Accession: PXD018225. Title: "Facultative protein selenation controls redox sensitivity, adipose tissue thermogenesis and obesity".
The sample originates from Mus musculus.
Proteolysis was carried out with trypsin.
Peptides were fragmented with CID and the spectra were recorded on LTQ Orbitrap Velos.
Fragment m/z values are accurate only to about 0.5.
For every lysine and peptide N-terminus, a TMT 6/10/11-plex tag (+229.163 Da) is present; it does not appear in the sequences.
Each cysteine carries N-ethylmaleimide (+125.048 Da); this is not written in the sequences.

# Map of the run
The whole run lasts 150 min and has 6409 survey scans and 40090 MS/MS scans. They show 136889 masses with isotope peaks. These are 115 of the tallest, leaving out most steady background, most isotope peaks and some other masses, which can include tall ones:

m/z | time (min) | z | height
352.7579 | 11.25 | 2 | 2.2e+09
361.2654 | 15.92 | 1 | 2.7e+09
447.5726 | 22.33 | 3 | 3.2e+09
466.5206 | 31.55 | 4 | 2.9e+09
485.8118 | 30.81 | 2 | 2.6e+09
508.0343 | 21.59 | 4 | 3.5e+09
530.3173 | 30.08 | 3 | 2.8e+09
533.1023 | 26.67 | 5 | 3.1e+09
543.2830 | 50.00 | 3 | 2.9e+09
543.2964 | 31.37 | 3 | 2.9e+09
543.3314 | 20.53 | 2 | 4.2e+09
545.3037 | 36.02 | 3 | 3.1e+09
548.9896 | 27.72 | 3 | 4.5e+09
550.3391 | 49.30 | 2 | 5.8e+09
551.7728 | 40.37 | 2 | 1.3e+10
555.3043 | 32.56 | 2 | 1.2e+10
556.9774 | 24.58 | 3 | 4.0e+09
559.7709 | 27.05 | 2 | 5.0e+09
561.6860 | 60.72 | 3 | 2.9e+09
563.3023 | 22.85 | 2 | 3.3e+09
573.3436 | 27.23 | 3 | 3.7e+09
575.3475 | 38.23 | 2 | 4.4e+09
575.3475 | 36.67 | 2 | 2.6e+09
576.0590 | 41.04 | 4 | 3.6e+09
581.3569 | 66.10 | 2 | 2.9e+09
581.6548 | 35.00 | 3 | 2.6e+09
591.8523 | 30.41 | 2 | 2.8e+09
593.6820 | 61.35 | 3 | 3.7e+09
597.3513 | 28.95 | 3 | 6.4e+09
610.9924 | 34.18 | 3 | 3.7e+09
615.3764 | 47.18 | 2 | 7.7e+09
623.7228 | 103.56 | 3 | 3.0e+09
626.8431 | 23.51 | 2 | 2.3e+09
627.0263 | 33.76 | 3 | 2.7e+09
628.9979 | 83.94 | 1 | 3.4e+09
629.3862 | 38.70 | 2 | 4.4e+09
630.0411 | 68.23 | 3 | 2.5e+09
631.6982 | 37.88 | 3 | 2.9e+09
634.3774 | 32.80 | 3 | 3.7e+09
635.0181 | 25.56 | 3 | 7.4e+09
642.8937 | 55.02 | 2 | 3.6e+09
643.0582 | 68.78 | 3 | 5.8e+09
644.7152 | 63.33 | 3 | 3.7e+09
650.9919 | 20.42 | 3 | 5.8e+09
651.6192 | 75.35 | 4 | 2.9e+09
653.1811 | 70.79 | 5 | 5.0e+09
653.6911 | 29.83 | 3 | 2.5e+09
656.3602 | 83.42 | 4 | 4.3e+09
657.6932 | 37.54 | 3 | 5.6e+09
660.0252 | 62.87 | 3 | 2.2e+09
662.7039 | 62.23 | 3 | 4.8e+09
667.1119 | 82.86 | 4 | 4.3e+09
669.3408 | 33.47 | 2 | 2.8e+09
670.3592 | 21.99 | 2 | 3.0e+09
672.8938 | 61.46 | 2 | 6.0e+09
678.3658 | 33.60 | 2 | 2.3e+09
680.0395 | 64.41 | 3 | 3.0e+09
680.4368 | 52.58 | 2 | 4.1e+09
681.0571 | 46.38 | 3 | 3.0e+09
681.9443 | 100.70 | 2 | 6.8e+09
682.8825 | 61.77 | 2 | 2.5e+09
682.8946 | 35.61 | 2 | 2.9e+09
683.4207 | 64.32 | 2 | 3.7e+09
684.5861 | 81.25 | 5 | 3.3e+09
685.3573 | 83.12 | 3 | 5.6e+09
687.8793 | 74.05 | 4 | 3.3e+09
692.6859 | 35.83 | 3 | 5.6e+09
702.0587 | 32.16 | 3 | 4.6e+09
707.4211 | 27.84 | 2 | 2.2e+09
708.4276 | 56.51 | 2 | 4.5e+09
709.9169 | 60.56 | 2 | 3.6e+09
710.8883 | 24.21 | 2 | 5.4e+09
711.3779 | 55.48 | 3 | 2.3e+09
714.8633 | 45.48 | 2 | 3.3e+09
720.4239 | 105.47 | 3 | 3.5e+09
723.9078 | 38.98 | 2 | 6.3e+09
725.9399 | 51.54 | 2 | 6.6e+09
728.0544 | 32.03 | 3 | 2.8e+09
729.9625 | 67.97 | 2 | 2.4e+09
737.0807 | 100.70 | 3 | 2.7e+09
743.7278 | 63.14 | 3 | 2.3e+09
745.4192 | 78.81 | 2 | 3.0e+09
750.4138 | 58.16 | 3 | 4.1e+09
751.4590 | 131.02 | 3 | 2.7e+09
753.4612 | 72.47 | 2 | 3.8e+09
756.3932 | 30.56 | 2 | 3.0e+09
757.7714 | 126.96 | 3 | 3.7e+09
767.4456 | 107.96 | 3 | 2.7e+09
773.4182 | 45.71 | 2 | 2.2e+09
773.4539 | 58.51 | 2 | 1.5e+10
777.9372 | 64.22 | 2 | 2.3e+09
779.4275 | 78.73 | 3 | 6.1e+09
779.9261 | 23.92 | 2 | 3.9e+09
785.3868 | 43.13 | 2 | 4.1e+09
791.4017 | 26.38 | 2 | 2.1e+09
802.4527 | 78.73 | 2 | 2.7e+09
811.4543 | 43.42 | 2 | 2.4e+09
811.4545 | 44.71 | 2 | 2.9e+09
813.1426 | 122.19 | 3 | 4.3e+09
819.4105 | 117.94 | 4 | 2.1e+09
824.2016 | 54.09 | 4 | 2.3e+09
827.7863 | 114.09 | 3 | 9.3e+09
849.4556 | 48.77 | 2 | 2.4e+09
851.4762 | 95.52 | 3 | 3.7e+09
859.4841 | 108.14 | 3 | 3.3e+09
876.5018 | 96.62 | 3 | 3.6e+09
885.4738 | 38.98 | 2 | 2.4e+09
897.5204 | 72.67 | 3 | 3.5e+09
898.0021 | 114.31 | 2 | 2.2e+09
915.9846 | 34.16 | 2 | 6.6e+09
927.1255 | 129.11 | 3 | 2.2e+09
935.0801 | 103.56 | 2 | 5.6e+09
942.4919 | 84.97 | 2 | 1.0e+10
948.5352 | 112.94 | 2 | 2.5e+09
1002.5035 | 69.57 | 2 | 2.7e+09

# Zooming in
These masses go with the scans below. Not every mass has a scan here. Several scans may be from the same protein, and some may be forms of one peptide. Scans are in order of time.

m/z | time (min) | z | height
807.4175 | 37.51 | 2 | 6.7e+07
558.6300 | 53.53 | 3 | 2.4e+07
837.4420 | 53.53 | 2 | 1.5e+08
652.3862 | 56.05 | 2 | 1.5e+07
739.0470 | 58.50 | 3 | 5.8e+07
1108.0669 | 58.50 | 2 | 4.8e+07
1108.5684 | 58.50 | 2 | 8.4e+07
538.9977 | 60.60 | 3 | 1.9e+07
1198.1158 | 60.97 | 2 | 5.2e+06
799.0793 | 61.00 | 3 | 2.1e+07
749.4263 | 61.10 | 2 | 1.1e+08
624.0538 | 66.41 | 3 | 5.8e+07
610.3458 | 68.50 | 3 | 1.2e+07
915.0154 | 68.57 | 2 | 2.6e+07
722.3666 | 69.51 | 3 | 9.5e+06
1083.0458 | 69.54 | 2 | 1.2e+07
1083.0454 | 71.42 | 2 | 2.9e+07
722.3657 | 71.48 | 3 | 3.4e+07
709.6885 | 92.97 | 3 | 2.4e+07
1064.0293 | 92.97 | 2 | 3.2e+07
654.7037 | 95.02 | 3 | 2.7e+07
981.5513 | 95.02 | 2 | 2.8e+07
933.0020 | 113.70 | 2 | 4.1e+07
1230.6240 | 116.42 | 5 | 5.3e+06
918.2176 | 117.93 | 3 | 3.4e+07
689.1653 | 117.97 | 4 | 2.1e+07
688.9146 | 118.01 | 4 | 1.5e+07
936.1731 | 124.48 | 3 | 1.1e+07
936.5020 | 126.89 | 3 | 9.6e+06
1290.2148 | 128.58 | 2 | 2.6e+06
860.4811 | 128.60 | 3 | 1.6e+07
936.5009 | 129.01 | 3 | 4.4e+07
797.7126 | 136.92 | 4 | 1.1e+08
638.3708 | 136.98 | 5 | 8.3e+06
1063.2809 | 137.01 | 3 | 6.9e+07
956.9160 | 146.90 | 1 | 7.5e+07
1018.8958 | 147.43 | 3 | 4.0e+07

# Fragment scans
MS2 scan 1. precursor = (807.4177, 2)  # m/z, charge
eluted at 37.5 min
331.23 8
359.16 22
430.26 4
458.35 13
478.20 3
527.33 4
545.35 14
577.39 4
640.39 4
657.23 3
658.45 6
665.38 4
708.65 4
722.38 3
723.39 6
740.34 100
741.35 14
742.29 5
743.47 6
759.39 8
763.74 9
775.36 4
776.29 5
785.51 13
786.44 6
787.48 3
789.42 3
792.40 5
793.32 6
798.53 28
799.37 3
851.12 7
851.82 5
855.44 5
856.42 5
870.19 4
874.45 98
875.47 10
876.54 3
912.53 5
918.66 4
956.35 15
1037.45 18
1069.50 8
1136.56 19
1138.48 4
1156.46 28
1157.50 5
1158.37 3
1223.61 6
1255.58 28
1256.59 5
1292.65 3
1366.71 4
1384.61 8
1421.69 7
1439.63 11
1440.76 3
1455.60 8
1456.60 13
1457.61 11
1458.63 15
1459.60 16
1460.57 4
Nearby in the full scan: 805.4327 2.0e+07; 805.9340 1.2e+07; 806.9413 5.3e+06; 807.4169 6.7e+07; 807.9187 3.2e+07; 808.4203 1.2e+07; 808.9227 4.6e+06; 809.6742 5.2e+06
Peak labels: a1 = 331.23 | b1 = 359.16 | a2 = 430.26 | b2 = 458.35 | y4 = 478.20 | b3-H2O = 527.33 | b3 = 545.35 | y5 = 577.39 | b4-H2O = 640.39 | b4 = 658.45 | y6-H2O = 722.38 | y6-NH3 = 723.39 | y6 = 740.34 | b5 = 759.39 | precursor-H2O^2 = 798.53 | y7 = 855.44 | b6 = 874.45 | b6 isotope = 875.47 | y8 = 956.35 | b7 = 1037.45 | y9 = 1069.50 | b8 = 1136.56 | y10-H2O = 1138.48 | y10 = 1156.46 | y10 isotope = 1157.50 | b9 = 1223.61 | y11 = 1255.58 | y11 isotope = 1256.59 | b10-H2O = 1292.65 | b11-H2O = 1421.69 | b11 = 1439.63 | b11 isotope = 1440.76
Shortlist:
1. EVSLTDYVSSER [firm, 99%]

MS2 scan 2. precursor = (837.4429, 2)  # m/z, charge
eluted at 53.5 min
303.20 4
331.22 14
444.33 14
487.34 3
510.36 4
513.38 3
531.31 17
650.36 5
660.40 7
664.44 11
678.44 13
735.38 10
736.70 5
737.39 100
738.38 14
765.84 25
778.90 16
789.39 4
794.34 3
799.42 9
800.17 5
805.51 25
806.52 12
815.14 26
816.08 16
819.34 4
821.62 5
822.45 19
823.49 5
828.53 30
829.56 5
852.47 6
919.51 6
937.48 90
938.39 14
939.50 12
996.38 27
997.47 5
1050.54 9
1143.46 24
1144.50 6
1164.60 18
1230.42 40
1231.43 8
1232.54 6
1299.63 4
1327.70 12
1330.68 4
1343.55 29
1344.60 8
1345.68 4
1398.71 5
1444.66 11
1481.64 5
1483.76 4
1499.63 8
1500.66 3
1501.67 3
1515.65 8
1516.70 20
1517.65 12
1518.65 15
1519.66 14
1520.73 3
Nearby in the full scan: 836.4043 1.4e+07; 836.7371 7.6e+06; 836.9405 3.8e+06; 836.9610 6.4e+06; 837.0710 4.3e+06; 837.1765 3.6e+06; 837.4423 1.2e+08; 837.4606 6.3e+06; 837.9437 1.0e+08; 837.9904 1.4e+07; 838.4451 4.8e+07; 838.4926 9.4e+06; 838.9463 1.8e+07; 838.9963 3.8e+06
Peak labels: a1 = 303.20 | b1 = 331.22 | b2 = 444.33 | y4 = 510.36 | b3-H2O = 513.38 | b3 = 531.31 | a4 = 650.36 | b4-H2O = 660.40 | b4 = 678.44 | b5 = 735.38 | y6 = 737.39 | y6 isotope = 738.38 | b6 = 822.45 | b6 isotope = 823.49 | precursor-H2O^2 = 828.53 | y7 = 852.47 | b7-H2O = 919.51 | b7 = 937.48 | b7 isotope = 938.39 | y9 = 996.38 | y9 isotope = 997.47 | b8 = 1050.54 | y10 = 1143.46 | y10 isotope = 1144.50 | b9 = 1164.60 | y11 = 1230.42 | y11 isotope = 1231.43 | a10 = 1299.63 | b10 = 1327.70 | y12 = 1343.55 | y12 isotope = 1344.60 | b11 = 1398.71 | b12-H2O = 1481.64 | b12 = 1499.63 | b12 isotope = 1500.66
Shortlist:
1. TLSFGSDLNYATR [firm, 99%]

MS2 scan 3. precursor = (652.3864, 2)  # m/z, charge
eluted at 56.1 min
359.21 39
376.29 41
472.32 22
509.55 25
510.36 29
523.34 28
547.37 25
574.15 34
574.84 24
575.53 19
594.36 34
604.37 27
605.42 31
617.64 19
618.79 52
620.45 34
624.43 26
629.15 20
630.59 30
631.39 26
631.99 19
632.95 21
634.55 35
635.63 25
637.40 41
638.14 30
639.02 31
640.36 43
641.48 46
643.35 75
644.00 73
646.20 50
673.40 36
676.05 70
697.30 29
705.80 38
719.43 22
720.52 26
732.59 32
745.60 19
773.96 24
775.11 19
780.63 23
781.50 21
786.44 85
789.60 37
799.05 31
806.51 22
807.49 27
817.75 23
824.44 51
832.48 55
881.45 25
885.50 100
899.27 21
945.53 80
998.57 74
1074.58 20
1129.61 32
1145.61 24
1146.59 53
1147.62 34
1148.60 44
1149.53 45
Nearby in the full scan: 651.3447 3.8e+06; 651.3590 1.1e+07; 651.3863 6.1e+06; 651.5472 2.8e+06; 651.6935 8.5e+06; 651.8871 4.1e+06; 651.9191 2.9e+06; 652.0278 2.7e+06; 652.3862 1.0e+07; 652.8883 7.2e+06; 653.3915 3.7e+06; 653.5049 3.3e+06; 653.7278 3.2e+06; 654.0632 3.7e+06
Peak labels: b1 = 359.21 | b2 = 472.32 | y5 = 631.39 | precursor-H2O^2 = 643.35 | b4 = 673.40 | b5 = 786.44 | y7 = 832.48 | b6 = 885.50 | y8 = 945.53 | b7 = 998.57 | b8 = 1129.61
Shortlist:
1. EISNLVIMR [firm, 98%]

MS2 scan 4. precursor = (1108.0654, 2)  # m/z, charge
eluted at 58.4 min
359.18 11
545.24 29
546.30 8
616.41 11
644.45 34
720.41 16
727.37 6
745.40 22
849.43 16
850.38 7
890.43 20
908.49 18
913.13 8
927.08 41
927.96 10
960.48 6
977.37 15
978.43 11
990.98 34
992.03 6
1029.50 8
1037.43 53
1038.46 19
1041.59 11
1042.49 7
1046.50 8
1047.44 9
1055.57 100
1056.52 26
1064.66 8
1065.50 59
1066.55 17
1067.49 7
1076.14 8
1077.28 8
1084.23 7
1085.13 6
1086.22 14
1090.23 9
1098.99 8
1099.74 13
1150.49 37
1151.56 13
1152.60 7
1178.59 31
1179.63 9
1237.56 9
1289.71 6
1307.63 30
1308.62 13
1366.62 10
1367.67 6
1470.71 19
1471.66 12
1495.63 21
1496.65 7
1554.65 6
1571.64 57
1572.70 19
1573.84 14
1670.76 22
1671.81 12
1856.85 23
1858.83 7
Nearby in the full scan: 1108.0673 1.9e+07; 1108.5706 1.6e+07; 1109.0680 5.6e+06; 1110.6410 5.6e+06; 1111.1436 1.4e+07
Peak labels: b1 = 359.18 | b2 = 545.24 | b2 isotope = 546.30 | a3 = 616.41 | b3 = 644.45 | y4 = 720.41 | b4-H2O = 727.37 | b4 = 745.40 | y5 = 849.43 | y5 isotope = 850.38 | b5-H2O = 890.43 | b5 = 908.49 | b11^2 = 927.08 | y6-H2O = 960.48 | y6 = 978.43 | b12^2 = 990.98 | b6 = 1037.43 | b6 isotope = 1038.46 | b13-H2O^2 = 1046.50 | y7-H2O = 1047.44 | b13^2 = 1055.57 | y7 = 1065.50 | y7 isotope = 1066.55 | precursor-H2O^2 = 1098.99 | b7 = 1150.49 | b7 isotope = 1151.56 | y8 = 1178.59 | y8 isotope = 1179.63 | b8 = 1237.56 | y9-H2O = 1289.71 | y9 = 1307.63 | y9 isotope = 1308.62 | b9 = 1366.62 | b9 isotope = 1367.67 | y10 = 1470.71 | y10 isotope = 1471.66 | b10 = 1495.63 | b10 isotope = 1496.65 | y11-NH3 = 1554.65 | y11 = 1571.64 | y11 isotope = 1572.70 | y12 = 1670.76 | y12 isotope = 1671.81 | y13 = 1856.85
Shortlist:
1. EWVTYEISEEKQES [firm, 99%]

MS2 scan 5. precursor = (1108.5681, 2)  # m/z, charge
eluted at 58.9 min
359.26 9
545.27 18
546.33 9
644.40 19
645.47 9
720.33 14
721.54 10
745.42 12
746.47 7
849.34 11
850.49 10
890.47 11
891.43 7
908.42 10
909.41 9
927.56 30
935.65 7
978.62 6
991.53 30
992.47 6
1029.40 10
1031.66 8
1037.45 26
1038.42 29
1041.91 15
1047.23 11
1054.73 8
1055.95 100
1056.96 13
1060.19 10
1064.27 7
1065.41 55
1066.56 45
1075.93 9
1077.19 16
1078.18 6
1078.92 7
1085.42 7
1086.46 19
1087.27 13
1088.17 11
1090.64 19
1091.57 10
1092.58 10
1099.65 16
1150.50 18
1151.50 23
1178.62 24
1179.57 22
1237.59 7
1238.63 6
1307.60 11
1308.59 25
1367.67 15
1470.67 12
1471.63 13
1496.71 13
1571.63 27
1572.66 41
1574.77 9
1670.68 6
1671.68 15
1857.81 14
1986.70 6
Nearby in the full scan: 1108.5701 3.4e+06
Peak labels: b1 = 359.26 | b2 = 545.27 | b2 isotope = 546.33 | b3 = 644.40 | b3 isotope = 645.47 | y4 = 720.33 | b4 = 745.42 | b4 isotope = 746.47 | y5 = 849.34 | b5-H2O = 890.47 | b5 = 908.42 | y6 = 978.62 | b6 = 1037.45 | b13^2 = 1055.95 | y7 = 1065.41 | y7 isotope = 1066.56 | b7 = 1150.50 | y8 = 1178.62 | y8 isotope = 1179.57 | b8 = 1237.59 | b8 isotope = 1238.63 | y9 = 1307.60 | y10 = 1470.67 | y10 isotope = 1471.63 | y11 = 1571.63 | y12 = 1670.68
Shortlist:
1. EWVTYEISEEKQES picked at isotope +1 [good, 95%]

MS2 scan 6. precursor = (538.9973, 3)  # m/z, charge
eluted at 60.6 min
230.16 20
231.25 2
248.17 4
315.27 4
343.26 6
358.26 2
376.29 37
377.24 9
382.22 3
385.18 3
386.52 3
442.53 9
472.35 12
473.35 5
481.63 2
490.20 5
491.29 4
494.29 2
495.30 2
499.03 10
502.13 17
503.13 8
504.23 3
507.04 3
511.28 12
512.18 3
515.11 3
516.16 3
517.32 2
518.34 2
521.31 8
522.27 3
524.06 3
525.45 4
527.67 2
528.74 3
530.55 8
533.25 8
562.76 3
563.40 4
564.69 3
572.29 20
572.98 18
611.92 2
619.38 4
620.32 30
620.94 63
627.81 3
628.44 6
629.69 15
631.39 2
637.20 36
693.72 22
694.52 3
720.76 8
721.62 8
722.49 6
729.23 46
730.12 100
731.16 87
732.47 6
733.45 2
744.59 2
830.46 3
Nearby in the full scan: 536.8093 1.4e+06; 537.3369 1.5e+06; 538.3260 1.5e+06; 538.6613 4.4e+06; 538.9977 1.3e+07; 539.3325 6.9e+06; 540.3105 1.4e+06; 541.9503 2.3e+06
Peak labels: y1 = 376.29 | y1 isotope = 377.24 | b6^2 = 442.53 | b7^2 = 499.03 | y3 = 619.38 | b9^2 = 620.32 | y4 = 732.47 | y4 isotope = 733.45
Shortlist:
1. RLGDDPLSRK [good, 95%]

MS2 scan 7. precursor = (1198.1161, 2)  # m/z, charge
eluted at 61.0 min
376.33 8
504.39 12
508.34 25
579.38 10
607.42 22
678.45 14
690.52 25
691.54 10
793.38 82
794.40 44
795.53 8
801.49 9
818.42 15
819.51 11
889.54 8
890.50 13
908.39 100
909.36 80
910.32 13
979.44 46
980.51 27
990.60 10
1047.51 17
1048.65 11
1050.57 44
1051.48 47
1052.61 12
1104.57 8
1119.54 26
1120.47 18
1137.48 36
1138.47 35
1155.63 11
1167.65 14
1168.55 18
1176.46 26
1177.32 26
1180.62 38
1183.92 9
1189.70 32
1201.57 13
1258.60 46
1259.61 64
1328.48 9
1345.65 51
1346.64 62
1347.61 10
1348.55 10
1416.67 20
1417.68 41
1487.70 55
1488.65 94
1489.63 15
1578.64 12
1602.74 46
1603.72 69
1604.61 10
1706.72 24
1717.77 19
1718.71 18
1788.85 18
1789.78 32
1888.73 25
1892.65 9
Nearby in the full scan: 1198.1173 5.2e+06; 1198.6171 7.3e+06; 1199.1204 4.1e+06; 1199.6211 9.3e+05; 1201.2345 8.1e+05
Peak labels: y1 = 376.33 | y2 = 504.39 | b2 = 508.34 | a3 = 579.38 | b3 = 607.42 | b4 = 678.45 | y3 = 690.52 | y3 isotope = 691.54 | b5 = 793.38 | b5 isotope = 794.40 | y4-NH3 = 801.49 | y4 = 818.42 | y5 = 889.54 | b6-H2O = 890.50 | b6 = 908.39 | b7 = 979.44 | b7 isotope = 980.51 | y6 = 990.60 | y7 = 1047.51 | y7 isotope = 1048.65 | b8 = 1050.57 | y8 = 1104.57 | b9-H2O = 1119.54 | b9-H2O isotope = 1120.47 | b9 = 1137.48 | b10-H2O = 1176.46 | y9 = 1201.57 | y10 = 1258.60 | y11 = 1345.65 | b12 = 1348.55 | y12 = 1416.67 | y13 = 1487.70 | b14-H2O = 1488.65 | b14-H2O isotope = 1489.63 | y14 = 1602.74 | y15 = 1717.77 | y15 isotope = 1718.71 | y16 = 1788.85
Shortlist:
1. FMVADDAASGPGGTAQWQK [firm, 99%]

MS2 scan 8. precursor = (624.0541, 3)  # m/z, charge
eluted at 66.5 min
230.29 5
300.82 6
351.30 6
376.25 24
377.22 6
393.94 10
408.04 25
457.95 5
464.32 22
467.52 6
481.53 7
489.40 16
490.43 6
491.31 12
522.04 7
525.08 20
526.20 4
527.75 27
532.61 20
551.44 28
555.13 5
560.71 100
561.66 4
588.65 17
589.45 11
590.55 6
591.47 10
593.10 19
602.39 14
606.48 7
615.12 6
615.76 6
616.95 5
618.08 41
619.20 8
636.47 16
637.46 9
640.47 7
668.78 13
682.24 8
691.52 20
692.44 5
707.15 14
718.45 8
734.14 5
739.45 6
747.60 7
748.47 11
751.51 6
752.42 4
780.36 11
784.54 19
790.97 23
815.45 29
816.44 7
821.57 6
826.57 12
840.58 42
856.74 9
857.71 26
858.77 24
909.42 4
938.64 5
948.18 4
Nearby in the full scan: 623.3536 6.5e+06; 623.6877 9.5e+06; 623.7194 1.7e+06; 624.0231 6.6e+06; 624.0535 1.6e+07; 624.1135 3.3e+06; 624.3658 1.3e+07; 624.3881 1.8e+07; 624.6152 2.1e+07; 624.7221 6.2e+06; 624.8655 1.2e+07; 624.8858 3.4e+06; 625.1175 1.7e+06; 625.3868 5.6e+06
Peak labels: b3^2 = 351.30 | y1 = 376.25 | y1 isotope = 377.22 | b4^2 = 408.04 | b5^2 = 481.53 | y2 = 489.40 | y2 isotope = 490.43 | b6^2 = 525.08 | b7-H2O^2 = 551.44 | b7^2 = 560.71 | y3 = 636.47 | b9^2 = 691.52 | y4 = 751.51 | y6 = 909.42
Shortlist:
1. KGGIFSADFLK [firm, 99%]

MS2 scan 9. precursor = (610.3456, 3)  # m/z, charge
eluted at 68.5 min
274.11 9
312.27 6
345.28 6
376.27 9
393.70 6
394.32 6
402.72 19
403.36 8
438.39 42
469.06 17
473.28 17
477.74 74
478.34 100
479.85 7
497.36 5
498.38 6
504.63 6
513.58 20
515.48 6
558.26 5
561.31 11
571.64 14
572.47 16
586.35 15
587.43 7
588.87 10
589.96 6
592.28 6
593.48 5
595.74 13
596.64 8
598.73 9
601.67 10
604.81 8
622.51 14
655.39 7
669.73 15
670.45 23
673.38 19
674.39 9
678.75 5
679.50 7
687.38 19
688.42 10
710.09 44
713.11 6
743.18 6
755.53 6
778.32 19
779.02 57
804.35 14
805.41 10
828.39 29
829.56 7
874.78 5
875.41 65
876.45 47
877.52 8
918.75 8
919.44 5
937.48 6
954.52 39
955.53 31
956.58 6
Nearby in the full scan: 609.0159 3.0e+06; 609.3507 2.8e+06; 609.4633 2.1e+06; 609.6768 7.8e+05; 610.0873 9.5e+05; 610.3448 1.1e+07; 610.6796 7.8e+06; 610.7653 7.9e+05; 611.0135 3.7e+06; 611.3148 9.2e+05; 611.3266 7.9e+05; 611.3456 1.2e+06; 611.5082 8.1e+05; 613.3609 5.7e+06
Peak labels: y2 = 274.11 | b6^2 = 438.39 | y4 = 473.28 | y9^2 = 477.74 | y10^2 = 513.58 | b8^2 = 515.48 | b9^2 = 571.64 | y5 = 586.35 | y5 isotope = 587.43 | b10^2 = 622.51 | b4-H2O = 655.39 | b4 = 673.38 | b4 isotope = 674.39 | b11^2 = 678.75 | y6 = 687.38 | y6 isotope = 688.42 | b13^2 = 778.32 | b5 = 804.35 | b14^2 = 828.39 | b6 = 875.41 | b6 isotope = 876.45 | y9-NH3 = 937.48 | y9 = 954.52
Shortlist:
1. DLNTMAPGLTIQAVR [firm, 99%]

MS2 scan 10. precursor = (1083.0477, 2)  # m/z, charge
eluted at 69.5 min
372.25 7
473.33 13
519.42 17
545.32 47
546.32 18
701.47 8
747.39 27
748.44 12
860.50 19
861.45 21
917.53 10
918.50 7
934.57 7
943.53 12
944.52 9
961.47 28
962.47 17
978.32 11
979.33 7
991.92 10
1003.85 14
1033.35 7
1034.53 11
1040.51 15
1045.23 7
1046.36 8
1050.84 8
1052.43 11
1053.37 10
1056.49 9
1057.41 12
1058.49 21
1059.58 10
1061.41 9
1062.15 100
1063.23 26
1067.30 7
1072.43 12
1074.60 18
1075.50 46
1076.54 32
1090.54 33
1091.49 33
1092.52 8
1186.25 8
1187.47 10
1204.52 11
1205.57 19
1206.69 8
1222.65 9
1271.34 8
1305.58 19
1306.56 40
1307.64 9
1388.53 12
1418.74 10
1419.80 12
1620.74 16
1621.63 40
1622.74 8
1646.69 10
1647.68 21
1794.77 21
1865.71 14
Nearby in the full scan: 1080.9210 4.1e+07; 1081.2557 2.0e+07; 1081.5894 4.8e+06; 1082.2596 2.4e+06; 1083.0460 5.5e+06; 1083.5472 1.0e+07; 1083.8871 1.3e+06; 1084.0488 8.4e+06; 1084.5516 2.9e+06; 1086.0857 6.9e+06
Peak labels: b2 = 372.25 | b3 = 519.42 | y5 = 545.32 | y5 isotope = 546.32 | b4 or y7 = 747.39 | b5 = 860.50 | b6-H2O = 943.53 | b6-H2O isotope = 944.52 | b6 = 961.47 | b6 isotope = 962.47 | y11-NH3 = 1058.49 | y11-NH3 isotope = 1059.58 | b7-H2O = 1072.43 | y11 = 1075.50 | y11 isotope = 1076.54 | b7 = 1090.54 | b8 or y12-NH3 = 1187.47 | y12 = 1204.52 | y13 = 1305.58 | y14 = 1418.74 | b13 = 1620.74 | y15 = 1646.69
Shortlist:
1. AAFCLTEPSSGSDVASIR [firm, 99%]

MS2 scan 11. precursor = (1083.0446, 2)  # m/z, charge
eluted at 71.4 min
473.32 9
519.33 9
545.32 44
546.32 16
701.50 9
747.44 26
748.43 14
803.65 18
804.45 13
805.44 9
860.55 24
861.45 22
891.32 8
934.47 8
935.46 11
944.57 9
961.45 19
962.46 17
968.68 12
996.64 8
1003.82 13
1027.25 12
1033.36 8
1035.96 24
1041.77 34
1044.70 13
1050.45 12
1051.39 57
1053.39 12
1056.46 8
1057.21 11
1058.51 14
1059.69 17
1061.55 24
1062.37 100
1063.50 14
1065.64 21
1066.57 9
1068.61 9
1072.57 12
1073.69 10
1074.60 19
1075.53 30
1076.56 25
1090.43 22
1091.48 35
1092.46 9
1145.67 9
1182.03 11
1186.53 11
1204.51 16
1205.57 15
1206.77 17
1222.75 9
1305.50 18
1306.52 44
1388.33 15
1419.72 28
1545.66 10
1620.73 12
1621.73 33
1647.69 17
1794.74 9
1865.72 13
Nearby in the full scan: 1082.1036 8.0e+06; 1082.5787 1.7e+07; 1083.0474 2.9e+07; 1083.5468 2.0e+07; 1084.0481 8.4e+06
Same precursor as scan 10, but 2 min later. Shared peaks include scan 10's b5, b6, b7, b13, y5, y11, y12 and y13.
Peak labels: b3 = 519.33 | y5 = 545.32 | y5 isotope = 546.32 | y7 or b4 = 747.44 | b5 = 860.55 | y9 = 891.32 | b6 = 961.45 | y11-NH3 = 1058.51 | b7-H2O = 1072.57 | y11 = 1075.53 | y11 isotope = 1076.56 | b7 = 1090.43 | y12-H2O = 1186.53 | y12 = 1204.51 | y12 isotope = 1205.57 | y13 = 1305.50 | b13 = 1620.73
Shortlist:
1. AAFCLTEPSSGSDVASIR [good, 90%]

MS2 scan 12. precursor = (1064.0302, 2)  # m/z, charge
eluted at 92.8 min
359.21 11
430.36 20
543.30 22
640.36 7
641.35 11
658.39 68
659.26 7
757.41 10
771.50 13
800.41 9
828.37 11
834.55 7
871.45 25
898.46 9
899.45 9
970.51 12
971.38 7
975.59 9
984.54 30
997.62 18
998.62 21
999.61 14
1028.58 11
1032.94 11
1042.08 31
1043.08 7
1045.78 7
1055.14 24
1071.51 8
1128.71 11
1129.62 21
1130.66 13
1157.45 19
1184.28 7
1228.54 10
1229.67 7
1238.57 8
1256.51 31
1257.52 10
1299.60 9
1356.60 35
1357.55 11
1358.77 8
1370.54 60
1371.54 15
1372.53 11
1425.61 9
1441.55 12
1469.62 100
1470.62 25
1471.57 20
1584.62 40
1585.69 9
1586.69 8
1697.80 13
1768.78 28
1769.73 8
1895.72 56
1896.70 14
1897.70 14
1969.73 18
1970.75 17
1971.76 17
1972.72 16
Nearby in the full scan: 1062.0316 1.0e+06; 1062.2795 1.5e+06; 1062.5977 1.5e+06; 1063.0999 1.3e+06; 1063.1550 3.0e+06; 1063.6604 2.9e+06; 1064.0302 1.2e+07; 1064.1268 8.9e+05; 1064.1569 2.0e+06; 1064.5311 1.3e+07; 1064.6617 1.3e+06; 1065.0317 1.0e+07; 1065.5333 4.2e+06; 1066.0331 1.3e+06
Peak labels: b1 = 359.21 | b2 = 430.36 | b3 = 543.30 | y6-H2O = 640.36 | y6-NH3 or y11-H2O^2 = 641.35 | y6 = 658.39 | y6 isotope = 659.26 | y7 = 757.41 | b4 = 771.50 | a5 = 800.41 | b5 = 828.37 | y8 = 871.45 | y9 = 970.51 | y9 isotope = 971.38 | precursor-H2O^2 = 1055.14 | y10 = 1071.51 | b7 = 1157.45 | a8 = 1228.54 | b8-H2O = 1238.57 | b8 = 1256.51 | b8 isotope = 1257.52 | y11 = 1299.60 | y12 = 1356.60 | y12 isotope = 1357.55 | b9 = 1370.54 | b9 isotope = 1371.54 | b10 = 1469.62 | b10 isotope = 1470.62 | y13 = 1584.62 | y13 isotope = 1585.69 | y14 = 1697.80 | y15 = 1768.78 | y15 isotope = 1769.73 | b14 = 1895.72 | b14 isotope = 1896.70
Shortlist:
1. EALCGCTVNVPTLDGR [firm, 99%]

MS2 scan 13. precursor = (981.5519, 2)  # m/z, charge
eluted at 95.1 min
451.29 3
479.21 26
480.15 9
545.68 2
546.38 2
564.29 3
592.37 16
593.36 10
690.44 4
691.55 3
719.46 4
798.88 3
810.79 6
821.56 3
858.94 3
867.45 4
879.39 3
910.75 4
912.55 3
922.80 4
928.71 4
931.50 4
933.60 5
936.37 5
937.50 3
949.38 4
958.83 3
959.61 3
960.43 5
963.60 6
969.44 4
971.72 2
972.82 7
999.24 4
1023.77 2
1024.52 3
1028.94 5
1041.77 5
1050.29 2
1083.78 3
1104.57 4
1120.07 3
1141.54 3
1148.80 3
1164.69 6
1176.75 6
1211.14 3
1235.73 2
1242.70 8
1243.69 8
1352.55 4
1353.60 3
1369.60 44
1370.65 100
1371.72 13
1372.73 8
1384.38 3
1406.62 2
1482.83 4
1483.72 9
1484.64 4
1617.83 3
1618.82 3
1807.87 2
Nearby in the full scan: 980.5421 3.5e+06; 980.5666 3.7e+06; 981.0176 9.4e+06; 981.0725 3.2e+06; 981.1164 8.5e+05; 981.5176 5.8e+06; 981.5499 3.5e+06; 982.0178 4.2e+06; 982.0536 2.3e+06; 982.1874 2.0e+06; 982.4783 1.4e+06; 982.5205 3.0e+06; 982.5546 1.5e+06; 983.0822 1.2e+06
Peak labels: y5 = 690.44 | y6 = 821.56 | y9 = 1104.57 | b9 = 1141.54
Shortlist:
1. NPFGNVGLLMGEAGK [good, 90%]

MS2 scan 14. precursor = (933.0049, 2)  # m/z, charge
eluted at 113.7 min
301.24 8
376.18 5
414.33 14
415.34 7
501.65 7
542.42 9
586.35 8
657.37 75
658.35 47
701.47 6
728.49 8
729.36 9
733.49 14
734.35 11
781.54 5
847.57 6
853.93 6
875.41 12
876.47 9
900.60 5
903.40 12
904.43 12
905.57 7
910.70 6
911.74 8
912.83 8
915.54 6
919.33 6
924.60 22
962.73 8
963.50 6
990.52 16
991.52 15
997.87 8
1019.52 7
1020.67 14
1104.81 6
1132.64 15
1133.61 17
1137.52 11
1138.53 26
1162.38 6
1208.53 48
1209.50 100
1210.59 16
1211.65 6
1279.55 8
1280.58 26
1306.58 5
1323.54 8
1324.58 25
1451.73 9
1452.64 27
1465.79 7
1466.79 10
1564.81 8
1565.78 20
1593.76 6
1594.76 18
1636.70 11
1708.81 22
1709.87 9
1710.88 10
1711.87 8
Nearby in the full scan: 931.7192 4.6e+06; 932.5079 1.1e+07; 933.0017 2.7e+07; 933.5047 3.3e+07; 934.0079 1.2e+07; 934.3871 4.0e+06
Peak labels: b1 = 301.24 | b2 = 414.33 | b3 = 542.42 | y4 = 586.35 | b4 = 657.37 | b5 = 728.49 | y5 = 733.49 | a6 = 847.57 | b6 = 875.41 | y7 = 903.40 | b7 = 962.73 | y8 = 990.52 | b8 = 1019.52 | b9 = 1132.64 | y9 = 1137.52 | y10 = 1208.53 | b10 = 1279.55 | y11-NH3 = 1306.58 | y11 = 1323.54 | y12 = 1451.73 | b11 = 1465.79 | y13 = 1564.81 | b12 = 1593.76
Shortlist:
1. ALQDAFSGLFWQPR [firm, 99%]

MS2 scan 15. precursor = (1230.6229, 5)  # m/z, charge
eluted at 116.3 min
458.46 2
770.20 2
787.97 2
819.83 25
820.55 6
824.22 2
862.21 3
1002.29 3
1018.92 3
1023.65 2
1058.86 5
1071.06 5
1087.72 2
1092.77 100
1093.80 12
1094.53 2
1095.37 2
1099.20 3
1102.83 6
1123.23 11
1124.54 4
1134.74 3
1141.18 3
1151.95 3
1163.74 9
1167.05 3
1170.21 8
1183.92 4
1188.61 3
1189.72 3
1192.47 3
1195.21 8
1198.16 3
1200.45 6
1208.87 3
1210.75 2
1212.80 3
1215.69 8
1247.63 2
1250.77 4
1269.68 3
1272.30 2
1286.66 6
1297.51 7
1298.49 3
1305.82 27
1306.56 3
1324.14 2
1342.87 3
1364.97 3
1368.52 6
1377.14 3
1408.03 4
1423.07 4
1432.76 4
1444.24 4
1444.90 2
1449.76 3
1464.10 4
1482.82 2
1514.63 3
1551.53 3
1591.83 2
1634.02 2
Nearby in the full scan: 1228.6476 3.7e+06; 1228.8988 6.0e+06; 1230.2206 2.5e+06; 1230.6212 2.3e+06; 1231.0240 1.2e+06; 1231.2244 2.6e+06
Peak labels: -
Shortlist: not identified

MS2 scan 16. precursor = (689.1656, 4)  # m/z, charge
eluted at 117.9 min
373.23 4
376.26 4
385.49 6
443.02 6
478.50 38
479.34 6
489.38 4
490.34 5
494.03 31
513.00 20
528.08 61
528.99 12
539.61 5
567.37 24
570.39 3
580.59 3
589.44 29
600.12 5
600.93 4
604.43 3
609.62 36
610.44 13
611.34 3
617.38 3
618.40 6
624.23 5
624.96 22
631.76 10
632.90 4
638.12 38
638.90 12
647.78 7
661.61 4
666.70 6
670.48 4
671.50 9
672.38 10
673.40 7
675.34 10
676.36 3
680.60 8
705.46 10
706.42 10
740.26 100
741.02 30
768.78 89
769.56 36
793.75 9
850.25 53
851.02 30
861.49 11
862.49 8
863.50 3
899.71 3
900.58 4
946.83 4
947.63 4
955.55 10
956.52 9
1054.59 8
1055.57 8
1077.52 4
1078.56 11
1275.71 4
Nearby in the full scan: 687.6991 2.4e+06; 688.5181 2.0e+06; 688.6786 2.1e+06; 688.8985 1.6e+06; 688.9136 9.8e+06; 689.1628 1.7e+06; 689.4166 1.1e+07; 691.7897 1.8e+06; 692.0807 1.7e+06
Peak labels: y1 = 376.26 | b7^2 = 478.50 | y2 = 489.38 | y9^3 = 513.00 | b8^2 = 528.08 | y10^3 = 567.37 | b9^2 = 609.62 | y3 = 617.38 | b10^2 = 638.12 | b4 = 670.48 | y8^2 = 740.26 | y9^2 = 768.78 | y10^2 = 850.25 | y5 = 861.49 | y11^2 = 899.71 | b13^2 = 946.83 | b7 = 955.55 | b8 = 1054.59
Shortlist:
1. VVELVDAVYGPYKPFQLK picked at isotope +1 [good, 95%]

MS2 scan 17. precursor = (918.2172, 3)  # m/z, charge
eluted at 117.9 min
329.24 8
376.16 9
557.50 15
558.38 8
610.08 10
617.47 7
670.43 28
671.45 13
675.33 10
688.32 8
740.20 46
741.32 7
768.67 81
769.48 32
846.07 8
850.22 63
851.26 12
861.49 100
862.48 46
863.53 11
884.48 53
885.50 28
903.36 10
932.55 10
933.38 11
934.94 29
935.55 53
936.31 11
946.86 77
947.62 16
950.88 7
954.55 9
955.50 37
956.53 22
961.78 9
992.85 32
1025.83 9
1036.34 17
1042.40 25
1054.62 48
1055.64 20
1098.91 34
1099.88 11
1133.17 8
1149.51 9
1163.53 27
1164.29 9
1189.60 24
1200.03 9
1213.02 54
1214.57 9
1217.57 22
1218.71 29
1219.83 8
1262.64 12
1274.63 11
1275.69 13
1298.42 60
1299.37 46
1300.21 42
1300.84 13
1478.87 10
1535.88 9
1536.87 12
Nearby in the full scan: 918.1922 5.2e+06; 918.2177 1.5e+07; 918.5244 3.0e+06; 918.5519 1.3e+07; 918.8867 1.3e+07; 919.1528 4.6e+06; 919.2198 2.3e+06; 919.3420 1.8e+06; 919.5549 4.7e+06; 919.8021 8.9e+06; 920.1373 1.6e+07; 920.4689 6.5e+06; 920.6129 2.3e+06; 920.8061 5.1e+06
Peak labels: b1 = 329.24 | y1 = 376.16 | y6^2 = 610.08 | y3 = 617.47 | b4 = 670.43 | b4 isotope = 671.45 | y8^2 = 740.20 | y9^2 = 768.67 | y10^2 = 850.22 | y5 = 861.49 | y5 isotope = 862.48 | b6 = 884.48 | b6 isotope = 885.50 | y12^2 = 935.55 | b13^2 = 946.86 | b7 = 955.50 | b7 isotope = 956.53 | y13^2 = 992.85 | y14^2 = 1042.40 | b8 = 1054.62 | b8 isotope = 1055.64 | y15^2 = 1098.91 | y16^2 = 1163.53 | b17^2 = 1189.60 | y17^2 = 1213.02 | b9 = 1217.57 | y6 = 1218.71 | y6 isotope = 1219.83 | b10 = 1274.63 | y8 = 1478.87 | y9 = 1535.88
Shortlist:
1. VVELVDAVYGPYKPFQLK [firm, 99%]

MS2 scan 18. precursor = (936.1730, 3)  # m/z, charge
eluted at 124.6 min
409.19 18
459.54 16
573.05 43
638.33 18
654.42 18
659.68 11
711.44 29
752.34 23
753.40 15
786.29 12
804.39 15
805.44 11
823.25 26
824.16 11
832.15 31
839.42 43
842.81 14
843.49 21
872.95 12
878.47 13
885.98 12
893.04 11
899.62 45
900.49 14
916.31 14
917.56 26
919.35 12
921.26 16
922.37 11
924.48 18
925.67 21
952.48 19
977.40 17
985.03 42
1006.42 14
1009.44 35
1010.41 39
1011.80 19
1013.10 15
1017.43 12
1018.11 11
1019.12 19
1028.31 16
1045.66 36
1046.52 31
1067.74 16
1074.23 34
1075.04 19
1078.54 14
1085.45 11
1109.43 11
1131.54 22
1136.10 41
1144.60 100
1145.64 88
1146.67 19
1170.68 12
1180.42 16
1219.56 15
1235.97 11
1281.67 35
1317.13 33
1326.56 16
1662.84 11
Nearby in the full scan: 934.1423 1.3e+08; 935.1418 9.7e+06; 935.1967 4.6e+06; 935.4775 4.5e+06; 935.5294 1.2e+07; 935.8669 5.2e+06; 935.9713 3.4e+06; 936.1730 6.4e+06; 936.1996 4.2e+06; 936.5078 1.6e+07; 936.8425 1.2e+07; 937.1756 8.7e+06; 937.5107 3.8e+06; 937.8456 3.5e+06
Peak labels: y3 = 409.19 | b9^2 = 573.05 | y5 = 638.33 | y6 = 752.34 | b6 = 804.39 | y16^2 = 832.15 | y7 = 839.42 | b15^2 = 842.81 | b16^2 = 899.62 | b7 = 917.56 | y8 = 952.48 | b18^2 = 985.03 | y9 = 1009.44 | b19-H2O^2 = 1019.12 | b19^2 = 1028.31 | b8 = 1045.66 | b21^2 = 1136.10 | b9 = 1144.60 | b9 isotope = 1145.64 | y12-NH3 = 1219.56 | b23^2 = 1281.67 | b24^2 = 1317.13 | y16 = 1662.84
Shortlist:
1. ELGAFGLQVPSELGGLGLSNTQYAR [good, 90%]

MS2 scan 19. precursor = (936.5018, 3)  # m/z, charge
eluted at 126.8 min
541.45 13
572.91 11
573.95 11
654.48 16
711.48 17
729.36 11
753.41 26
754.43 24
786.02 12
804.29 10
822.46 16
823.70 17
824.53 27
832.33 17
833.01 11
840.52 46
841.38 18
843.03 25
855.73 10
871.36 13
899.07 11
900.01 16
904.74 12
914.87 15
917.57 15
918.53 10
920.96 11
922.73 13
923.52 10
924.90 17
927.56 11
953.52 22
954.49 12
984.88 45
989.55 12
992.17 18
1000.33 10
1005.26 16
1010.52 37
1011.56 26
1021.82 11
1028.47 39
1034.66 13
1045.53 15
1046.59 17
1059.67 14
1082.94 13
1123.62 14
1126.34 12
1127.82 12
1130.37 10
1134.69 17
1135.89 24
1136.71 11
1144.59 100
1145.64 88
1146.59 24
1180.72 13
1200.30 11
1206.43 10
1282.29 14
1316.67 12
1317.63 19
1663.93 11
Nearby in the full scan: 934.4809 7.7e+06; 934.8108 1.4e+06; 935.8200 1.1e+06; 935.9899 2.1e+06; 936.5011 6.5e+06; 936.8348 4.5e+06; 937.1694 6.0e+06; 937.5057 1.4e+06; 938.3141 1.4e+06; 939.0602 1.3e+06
Peak labels: b12^2 or b5-H2O = 729.36 | y6 = 753.41 | b13^2 = 786.02 | y7-H2O = 822.46 | y16^2 = 832.33 | y7 = 840.52 | y7 isotope = 841.38 | b15^2 = 843.03 | b7 = 917.57 | b7 isotope = 918.53 | y8 = 953.52 | y8 isotope = 954.49 | b18^2 = 984.88 | y9 = 1010.52 | y9 isotope = 1011.56 | b19^2 = 1028.47 | b8 = 1045.53 | y10 = 1123.62 | b21^2 = 1135.89 | b9 = 1144.59 | b9 isotope = 1145.64 | y11 = 1180.72 | b22^2 = 1200.30 | y16 = 1663.93
Shortlist:
1. ELGAFGLQVPSELGGLGLSNTQ[Deamidated]YAR [tentative, 50%]
2. ELGAFGLQVPSELGGLGLSN[Deamidated]TQYAR [tentative, 40%]

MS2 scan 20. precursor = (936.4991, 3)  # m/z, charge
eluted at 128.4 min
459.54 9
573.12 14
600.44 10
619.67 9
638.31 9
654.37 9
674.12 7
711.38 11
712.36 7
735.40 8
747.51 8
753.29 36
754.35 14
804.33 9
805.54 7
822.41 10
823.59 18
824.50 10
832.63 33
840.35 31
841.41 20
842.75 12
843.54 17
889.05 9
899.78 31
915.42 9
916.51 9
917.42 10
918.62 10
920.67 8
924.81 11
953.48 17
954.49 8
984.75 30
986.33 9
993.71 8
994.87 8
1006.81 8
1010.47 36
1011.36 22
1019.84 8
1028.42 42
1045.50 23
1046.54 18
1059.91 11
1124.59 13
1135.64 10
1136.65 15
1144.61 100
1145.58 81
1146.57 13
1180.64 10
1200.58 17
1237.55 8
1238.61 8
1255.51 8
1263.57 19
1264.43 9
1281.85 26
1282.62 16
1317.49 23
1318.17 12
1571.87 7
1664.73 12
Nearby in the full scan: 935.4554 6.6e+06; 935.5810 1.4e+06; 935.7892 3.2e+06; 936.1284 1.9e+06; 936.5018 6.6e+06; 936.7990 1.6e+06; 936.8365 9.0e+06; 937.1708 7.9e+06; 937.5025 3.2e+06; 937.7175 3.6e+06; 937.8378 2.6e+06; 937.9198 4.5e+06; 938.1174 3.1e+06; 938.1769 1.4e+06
Relative to scan 18, the neutral mass is about 0.98 Da heavier. The peaks in common include scan 18's b9, b16^2, b18^2, b19^2, b23^2, b24^2, y5 and y16^2.
Peak labels: b4 = 600.44 | y12^2 = 619.67 | y5 = 638.31 | y6-H2O = 735.40 | b5 = 747.51 | y6 = 753.29 | y6 isotope = 754.35 | b6 = 804.33 | y7-H2O = 822.41 | y16^2 = 832.63 | y7 = 840.35 | y7 isotope = 841.41 | b16^2 = 899.78 | b7 = 917.42 | y8 = 953.48 | y8 isotope = 954.49 | b18^2 = 984.75 | y9 = 1010.47 | y9 isotope = 1011.36 | b19^2 = 1028.42 | b8 = 1045.50 | b8 isotope = 1046.54 | b9 = 1144.61 | b9 isotope = 1145.58 | y11 = 1180.64 | b22^2 = 1200.58 | y12 = 1237.55 | b23^2 = 1281.85 | b24^2 = 1317.49
Shortlist:
1. ELGAFGLQVPSELGGLGLSN[Deamidated]TQYAR [tentative, 60%]
2. ELGAFGLQVPSELGGLGLSNTQ[Deamidated]YAR [speculative, 35%]

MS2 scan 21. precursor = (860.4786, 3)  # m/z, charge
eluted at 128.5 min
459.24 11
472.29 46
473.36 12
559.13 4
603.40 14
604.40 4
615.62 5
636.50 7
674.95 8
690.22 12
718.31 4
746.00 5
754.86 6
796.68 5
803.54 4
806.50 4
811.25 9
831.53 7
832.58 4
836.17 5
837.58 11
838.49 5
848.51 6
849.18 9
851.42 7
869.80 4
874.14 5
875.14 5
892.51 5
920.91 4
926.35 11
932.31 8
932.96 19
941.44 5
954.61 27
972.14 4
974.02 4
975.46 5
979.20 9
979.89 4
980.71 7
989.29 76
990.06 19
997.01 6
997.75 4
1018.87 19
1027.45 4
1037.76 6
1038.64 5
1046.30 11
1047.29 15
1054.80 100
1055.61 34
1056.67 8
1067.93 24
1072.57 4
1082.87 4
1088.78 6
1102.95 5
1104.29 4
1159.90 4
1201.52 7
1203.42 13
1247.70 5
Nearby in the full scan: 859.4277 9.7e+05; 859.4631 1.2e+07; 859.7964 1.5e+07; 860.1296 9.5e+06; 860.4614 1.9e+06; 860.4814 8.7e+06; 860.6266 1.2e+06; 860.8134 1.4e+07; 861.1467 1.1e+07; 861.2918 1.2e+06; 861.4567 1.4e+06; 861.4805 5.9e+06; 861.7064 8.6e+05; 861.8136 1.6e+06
Peak labels: b2 = 459.24 | y4 = 472.29 | y4 isotope = 473.36 | y5 = 603.40 | y5 isotope = 604.40 | b11^2 = 690.22 | b13^2 = 811.25 | y7 = 831.53 | y7 isotope = 832.58 | b6 = 837.58 | b6 isotope = 838.49 | b15^2 = 932.96 | b16^2 = 989.29 | b8 = 1037.76 | b8 isotope = 1038.64 | b17^2 = 1054.80 | y9 = 1072.57 | y10 = 1201.52 | b20^2 = 1203.42
Shortlist:
1. TQPPAISLNNLELQDLMPISR [good, 90%]

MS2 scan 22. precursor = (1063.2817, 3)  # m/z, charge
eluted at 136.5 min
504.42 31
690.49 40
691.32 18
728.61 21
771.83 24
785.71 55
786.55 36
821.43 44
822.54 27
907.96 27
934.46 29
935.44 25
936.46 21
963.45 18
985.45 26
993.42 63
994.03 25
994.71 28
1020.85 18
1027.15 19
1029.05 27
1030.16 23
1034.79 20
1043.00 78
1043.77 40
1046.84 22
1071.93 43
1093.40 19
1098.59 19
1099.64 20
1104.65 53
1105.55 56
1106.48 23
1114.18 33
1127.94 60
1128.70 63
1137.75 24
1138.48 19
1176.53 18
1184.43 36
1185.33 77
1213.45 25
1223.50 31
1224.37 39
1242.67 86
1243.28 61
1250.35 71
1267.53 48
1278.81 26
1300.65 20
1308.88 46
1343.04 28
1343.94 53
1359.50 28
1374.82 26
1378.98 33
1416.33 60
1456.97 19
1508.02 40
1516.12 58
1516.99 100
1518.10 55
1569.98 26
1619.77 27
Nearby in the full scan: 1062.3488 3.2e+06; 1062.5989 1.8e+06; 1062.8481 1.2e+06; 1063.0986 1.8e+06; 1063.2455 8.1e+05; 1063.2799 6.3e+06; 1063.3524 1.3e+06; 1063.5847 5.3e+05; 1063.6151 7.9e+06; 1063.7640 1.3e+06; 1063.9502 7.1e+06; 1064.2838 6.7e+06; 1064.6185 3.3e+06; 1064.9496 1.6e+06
Relative to scan 13, the neutral mass is about 1225.73 Da heavier. Shared peaks include scan 13's y5, y6 and y9.
Peak labels: y3 = 504.42 | y5 = 690.49 | y5 isotope = 691.32 | b10^2 = 728.61 | b11^2 = 785.71 | y6 = 821.43 | y6 isotope = 822.54 | b13^2 = 907.96 | y7 = 934.46 | b8 = 985.45 | b15^2 = 993.42 | b16^2 = 1043.00 | b9 = 1098.59 | y9 = 1104.65 | b18^2 = 1127.94 | y18^2 = 1137.75 | b19^2 = 1184.43 | y20^2 = 1223.50 | y11-NH3 = 1300.65 | b22^2 = 1343.04 | y12 = 1374.82 | b11 = 1569.98
Shortlist:
1. ELTGLGNALKNPFGNVGLLMGEAGK [firm, 99%]

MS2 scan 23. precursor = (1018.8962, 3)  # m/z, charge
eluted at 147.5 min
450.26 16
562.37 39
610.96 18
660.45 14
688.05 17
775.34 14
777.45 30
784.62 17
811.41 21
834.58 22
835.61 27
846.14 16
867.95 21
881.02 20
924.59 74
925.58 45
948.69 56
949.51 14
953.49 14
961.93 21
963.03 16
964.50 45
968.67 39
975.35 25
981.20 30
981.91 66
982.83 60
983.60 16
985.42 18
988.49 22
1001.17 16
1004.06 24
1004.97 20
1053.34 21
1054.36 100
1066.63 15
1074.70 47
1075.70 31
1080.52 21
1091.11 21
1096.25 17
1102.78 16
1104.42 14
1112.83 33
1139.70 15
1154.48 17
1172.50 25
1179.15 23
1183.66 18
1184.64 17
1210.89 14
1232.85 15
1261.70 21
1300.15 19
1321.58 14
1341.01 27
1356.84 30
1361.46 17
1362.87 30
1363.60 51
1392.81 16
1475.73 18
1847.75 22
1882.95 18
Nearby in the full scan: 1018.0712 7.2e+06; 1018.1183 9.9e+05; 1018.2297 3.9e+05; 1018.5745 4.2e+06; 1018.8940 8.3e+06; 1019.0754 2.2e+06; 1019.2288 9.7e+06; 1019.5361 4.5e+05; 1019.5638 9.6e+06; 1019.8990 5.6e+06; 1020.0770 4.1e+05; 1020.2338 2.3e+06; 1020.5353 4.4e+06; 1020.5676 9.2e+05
Peak labels: b6 = 811.41 | y5 = 834.58 | b15^2 = 867.95 | b7 or b16^2 = 924.59 | y6 = 948.69 | y6 isotope = 949.51 | b17^2 = 988.49 | b18^2 = 1054.36 | y23^2 = 1356.84
Shortlist:
1. IPGSINIPLDEVGEALQMNPVDFK [fair, 75%]

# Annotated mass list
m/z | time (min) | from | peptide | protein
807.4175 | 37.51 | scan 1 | EVSLTDYVSSER | Pla2g6
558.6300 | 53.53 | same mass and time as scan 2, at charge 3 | TLSFGSDLNYATR | Eif3a
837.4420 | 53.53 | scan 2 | TLSFGSDLNYATR | Eif3a
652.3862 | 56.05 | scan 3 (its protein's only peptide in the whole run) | EISNLVIMR | Tyk2 (rests on one peptide)
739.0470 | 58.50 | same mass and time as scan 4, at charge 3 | EWVTYEISEEKQES | Tstd3
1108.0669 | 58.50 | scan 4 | EWVTYEISEEKQES | Tstd3
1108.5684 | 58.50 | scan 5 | EWVTYEISEEKQES picked at isotope +1 | Tstd3
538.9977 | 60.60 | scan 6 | RLGDDPLSRK | Eif3a
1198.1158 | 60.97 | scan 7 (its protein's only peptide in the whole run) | FMVADDAASGPGGTAQWQK | Sh2b2 (rests on one peptide)
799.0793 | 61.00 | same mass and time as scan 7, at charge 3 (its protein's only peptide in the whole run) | FMVADDAASGPGGTAQWQK | Sh2b2 (rests on one peptide)
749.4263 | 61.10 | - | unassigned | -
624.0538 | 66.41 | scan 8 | KGGIFSADFLK | Bnip3
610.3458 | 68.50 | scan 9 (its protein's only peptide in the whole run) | DLNTMAPGLTIQAVR | Erlin1 (rests on one peptide)
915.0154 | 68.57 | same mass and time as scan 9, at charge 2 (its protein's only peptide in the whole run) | DLNTMAPGLTIQAVR | Erlin1 (rests on one peptide)
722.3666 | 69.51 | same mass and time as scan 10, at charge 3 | AAFCLTEPSSGSDVASIR | Acadvl
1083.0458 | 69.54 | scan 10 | AAFCLTEPSSGSDVASIR | Acadvl
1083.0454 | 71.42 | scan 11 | AAFCLTEPSSGSDVASIR | Acadvl
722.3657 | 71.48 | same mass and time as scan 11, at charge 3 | AAFCLTEPSSGSDVASIR | Acadvl
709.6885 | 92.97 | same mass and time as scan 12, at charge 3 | EALCGCTVNVPTLDGR | Dnajb1
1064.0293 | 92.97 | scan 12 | EALCGCTVNVPTLDGR | Dnajb1
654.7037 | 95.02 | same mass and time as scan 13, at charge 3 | NPFGNVGLLMGEAGK | Acadvl
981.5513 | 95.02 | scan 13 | NPFGNVGLLMGEAGK | Acadvl
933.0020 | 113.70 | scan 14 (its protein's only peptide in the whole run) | ALQDAFSGLFWQPR | Mnat1 (rests on one peptide)
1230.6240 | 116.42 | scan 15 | unassigned | -
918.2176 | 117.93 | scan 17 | VVELVDAVYGPYKPFQLK | Cog7
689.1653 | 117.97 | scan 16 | VVELVDAVYGPYKPFQLK picked at isotope +1 | Cog7
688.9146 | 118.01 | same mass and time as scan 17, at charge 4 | VVELVDAVYGPYKPFQLK | Cog7
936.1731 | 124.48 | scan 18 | ELGAFGLQVPSELGGLGLSNTQYAR | Acadvl
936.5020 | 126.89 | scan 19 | ELGAFGLQVPSELGGLGLSNTQ[Deamidated]YAR (site uncertain) | Acadvl
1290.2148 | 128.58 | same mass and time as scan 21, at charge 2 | TQPPAISLNNLELQDLMPISR | Pla2g6
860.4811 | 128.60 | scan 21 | TQPPAISLNNLELQDLMPISR | Pla2g6
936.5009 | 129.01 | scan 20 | ELGAFGLQVPSELGGLGLSN[Deamidated]TQYAR (site uncertain) | Acadvl
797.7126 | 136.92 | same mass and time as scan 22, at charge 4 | ELTGLGNALKNPFGNVGLLMGEAGK | Acadvl
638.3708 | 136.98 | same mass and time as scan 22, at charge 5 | ELTGLGNALKNPFGNVGLLMGEAGK | Acadvl
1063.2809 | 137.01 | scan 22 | ELTGLGNALKNPFGNVGLLMGEAGK | Acadvl
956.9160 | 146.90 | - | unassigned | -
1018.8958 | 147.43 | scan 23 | IPGSINIPLDEVGEALQMNPVDFK (uncertain) | Tstd3, if the peptide is right

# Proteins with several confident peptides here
- Scans 1 and 21: 2 peptides of 85/88 kDa calcium-independent phospholipase A2 (Pla2g6, P97819). These scans cover residues 26-37 and 440-460 of its 807 residues.
- Scans 2 and 6: 2 peptides of Eukaryotic translation initiation factor 3 subunit A (Eif3a, P23116). These scans cover residues 490-502 and 877-886 of its 1344 residues.
- Scans 10, 11, 13, 18, 19, 20 and 22: 4 peptides of Very long-chain specific acyl-CoA dehydrogenase, mitochondrial (Acadvl, P50544). These scans cover residues 139-163, 213-230 and 484-508 of its 656 residues.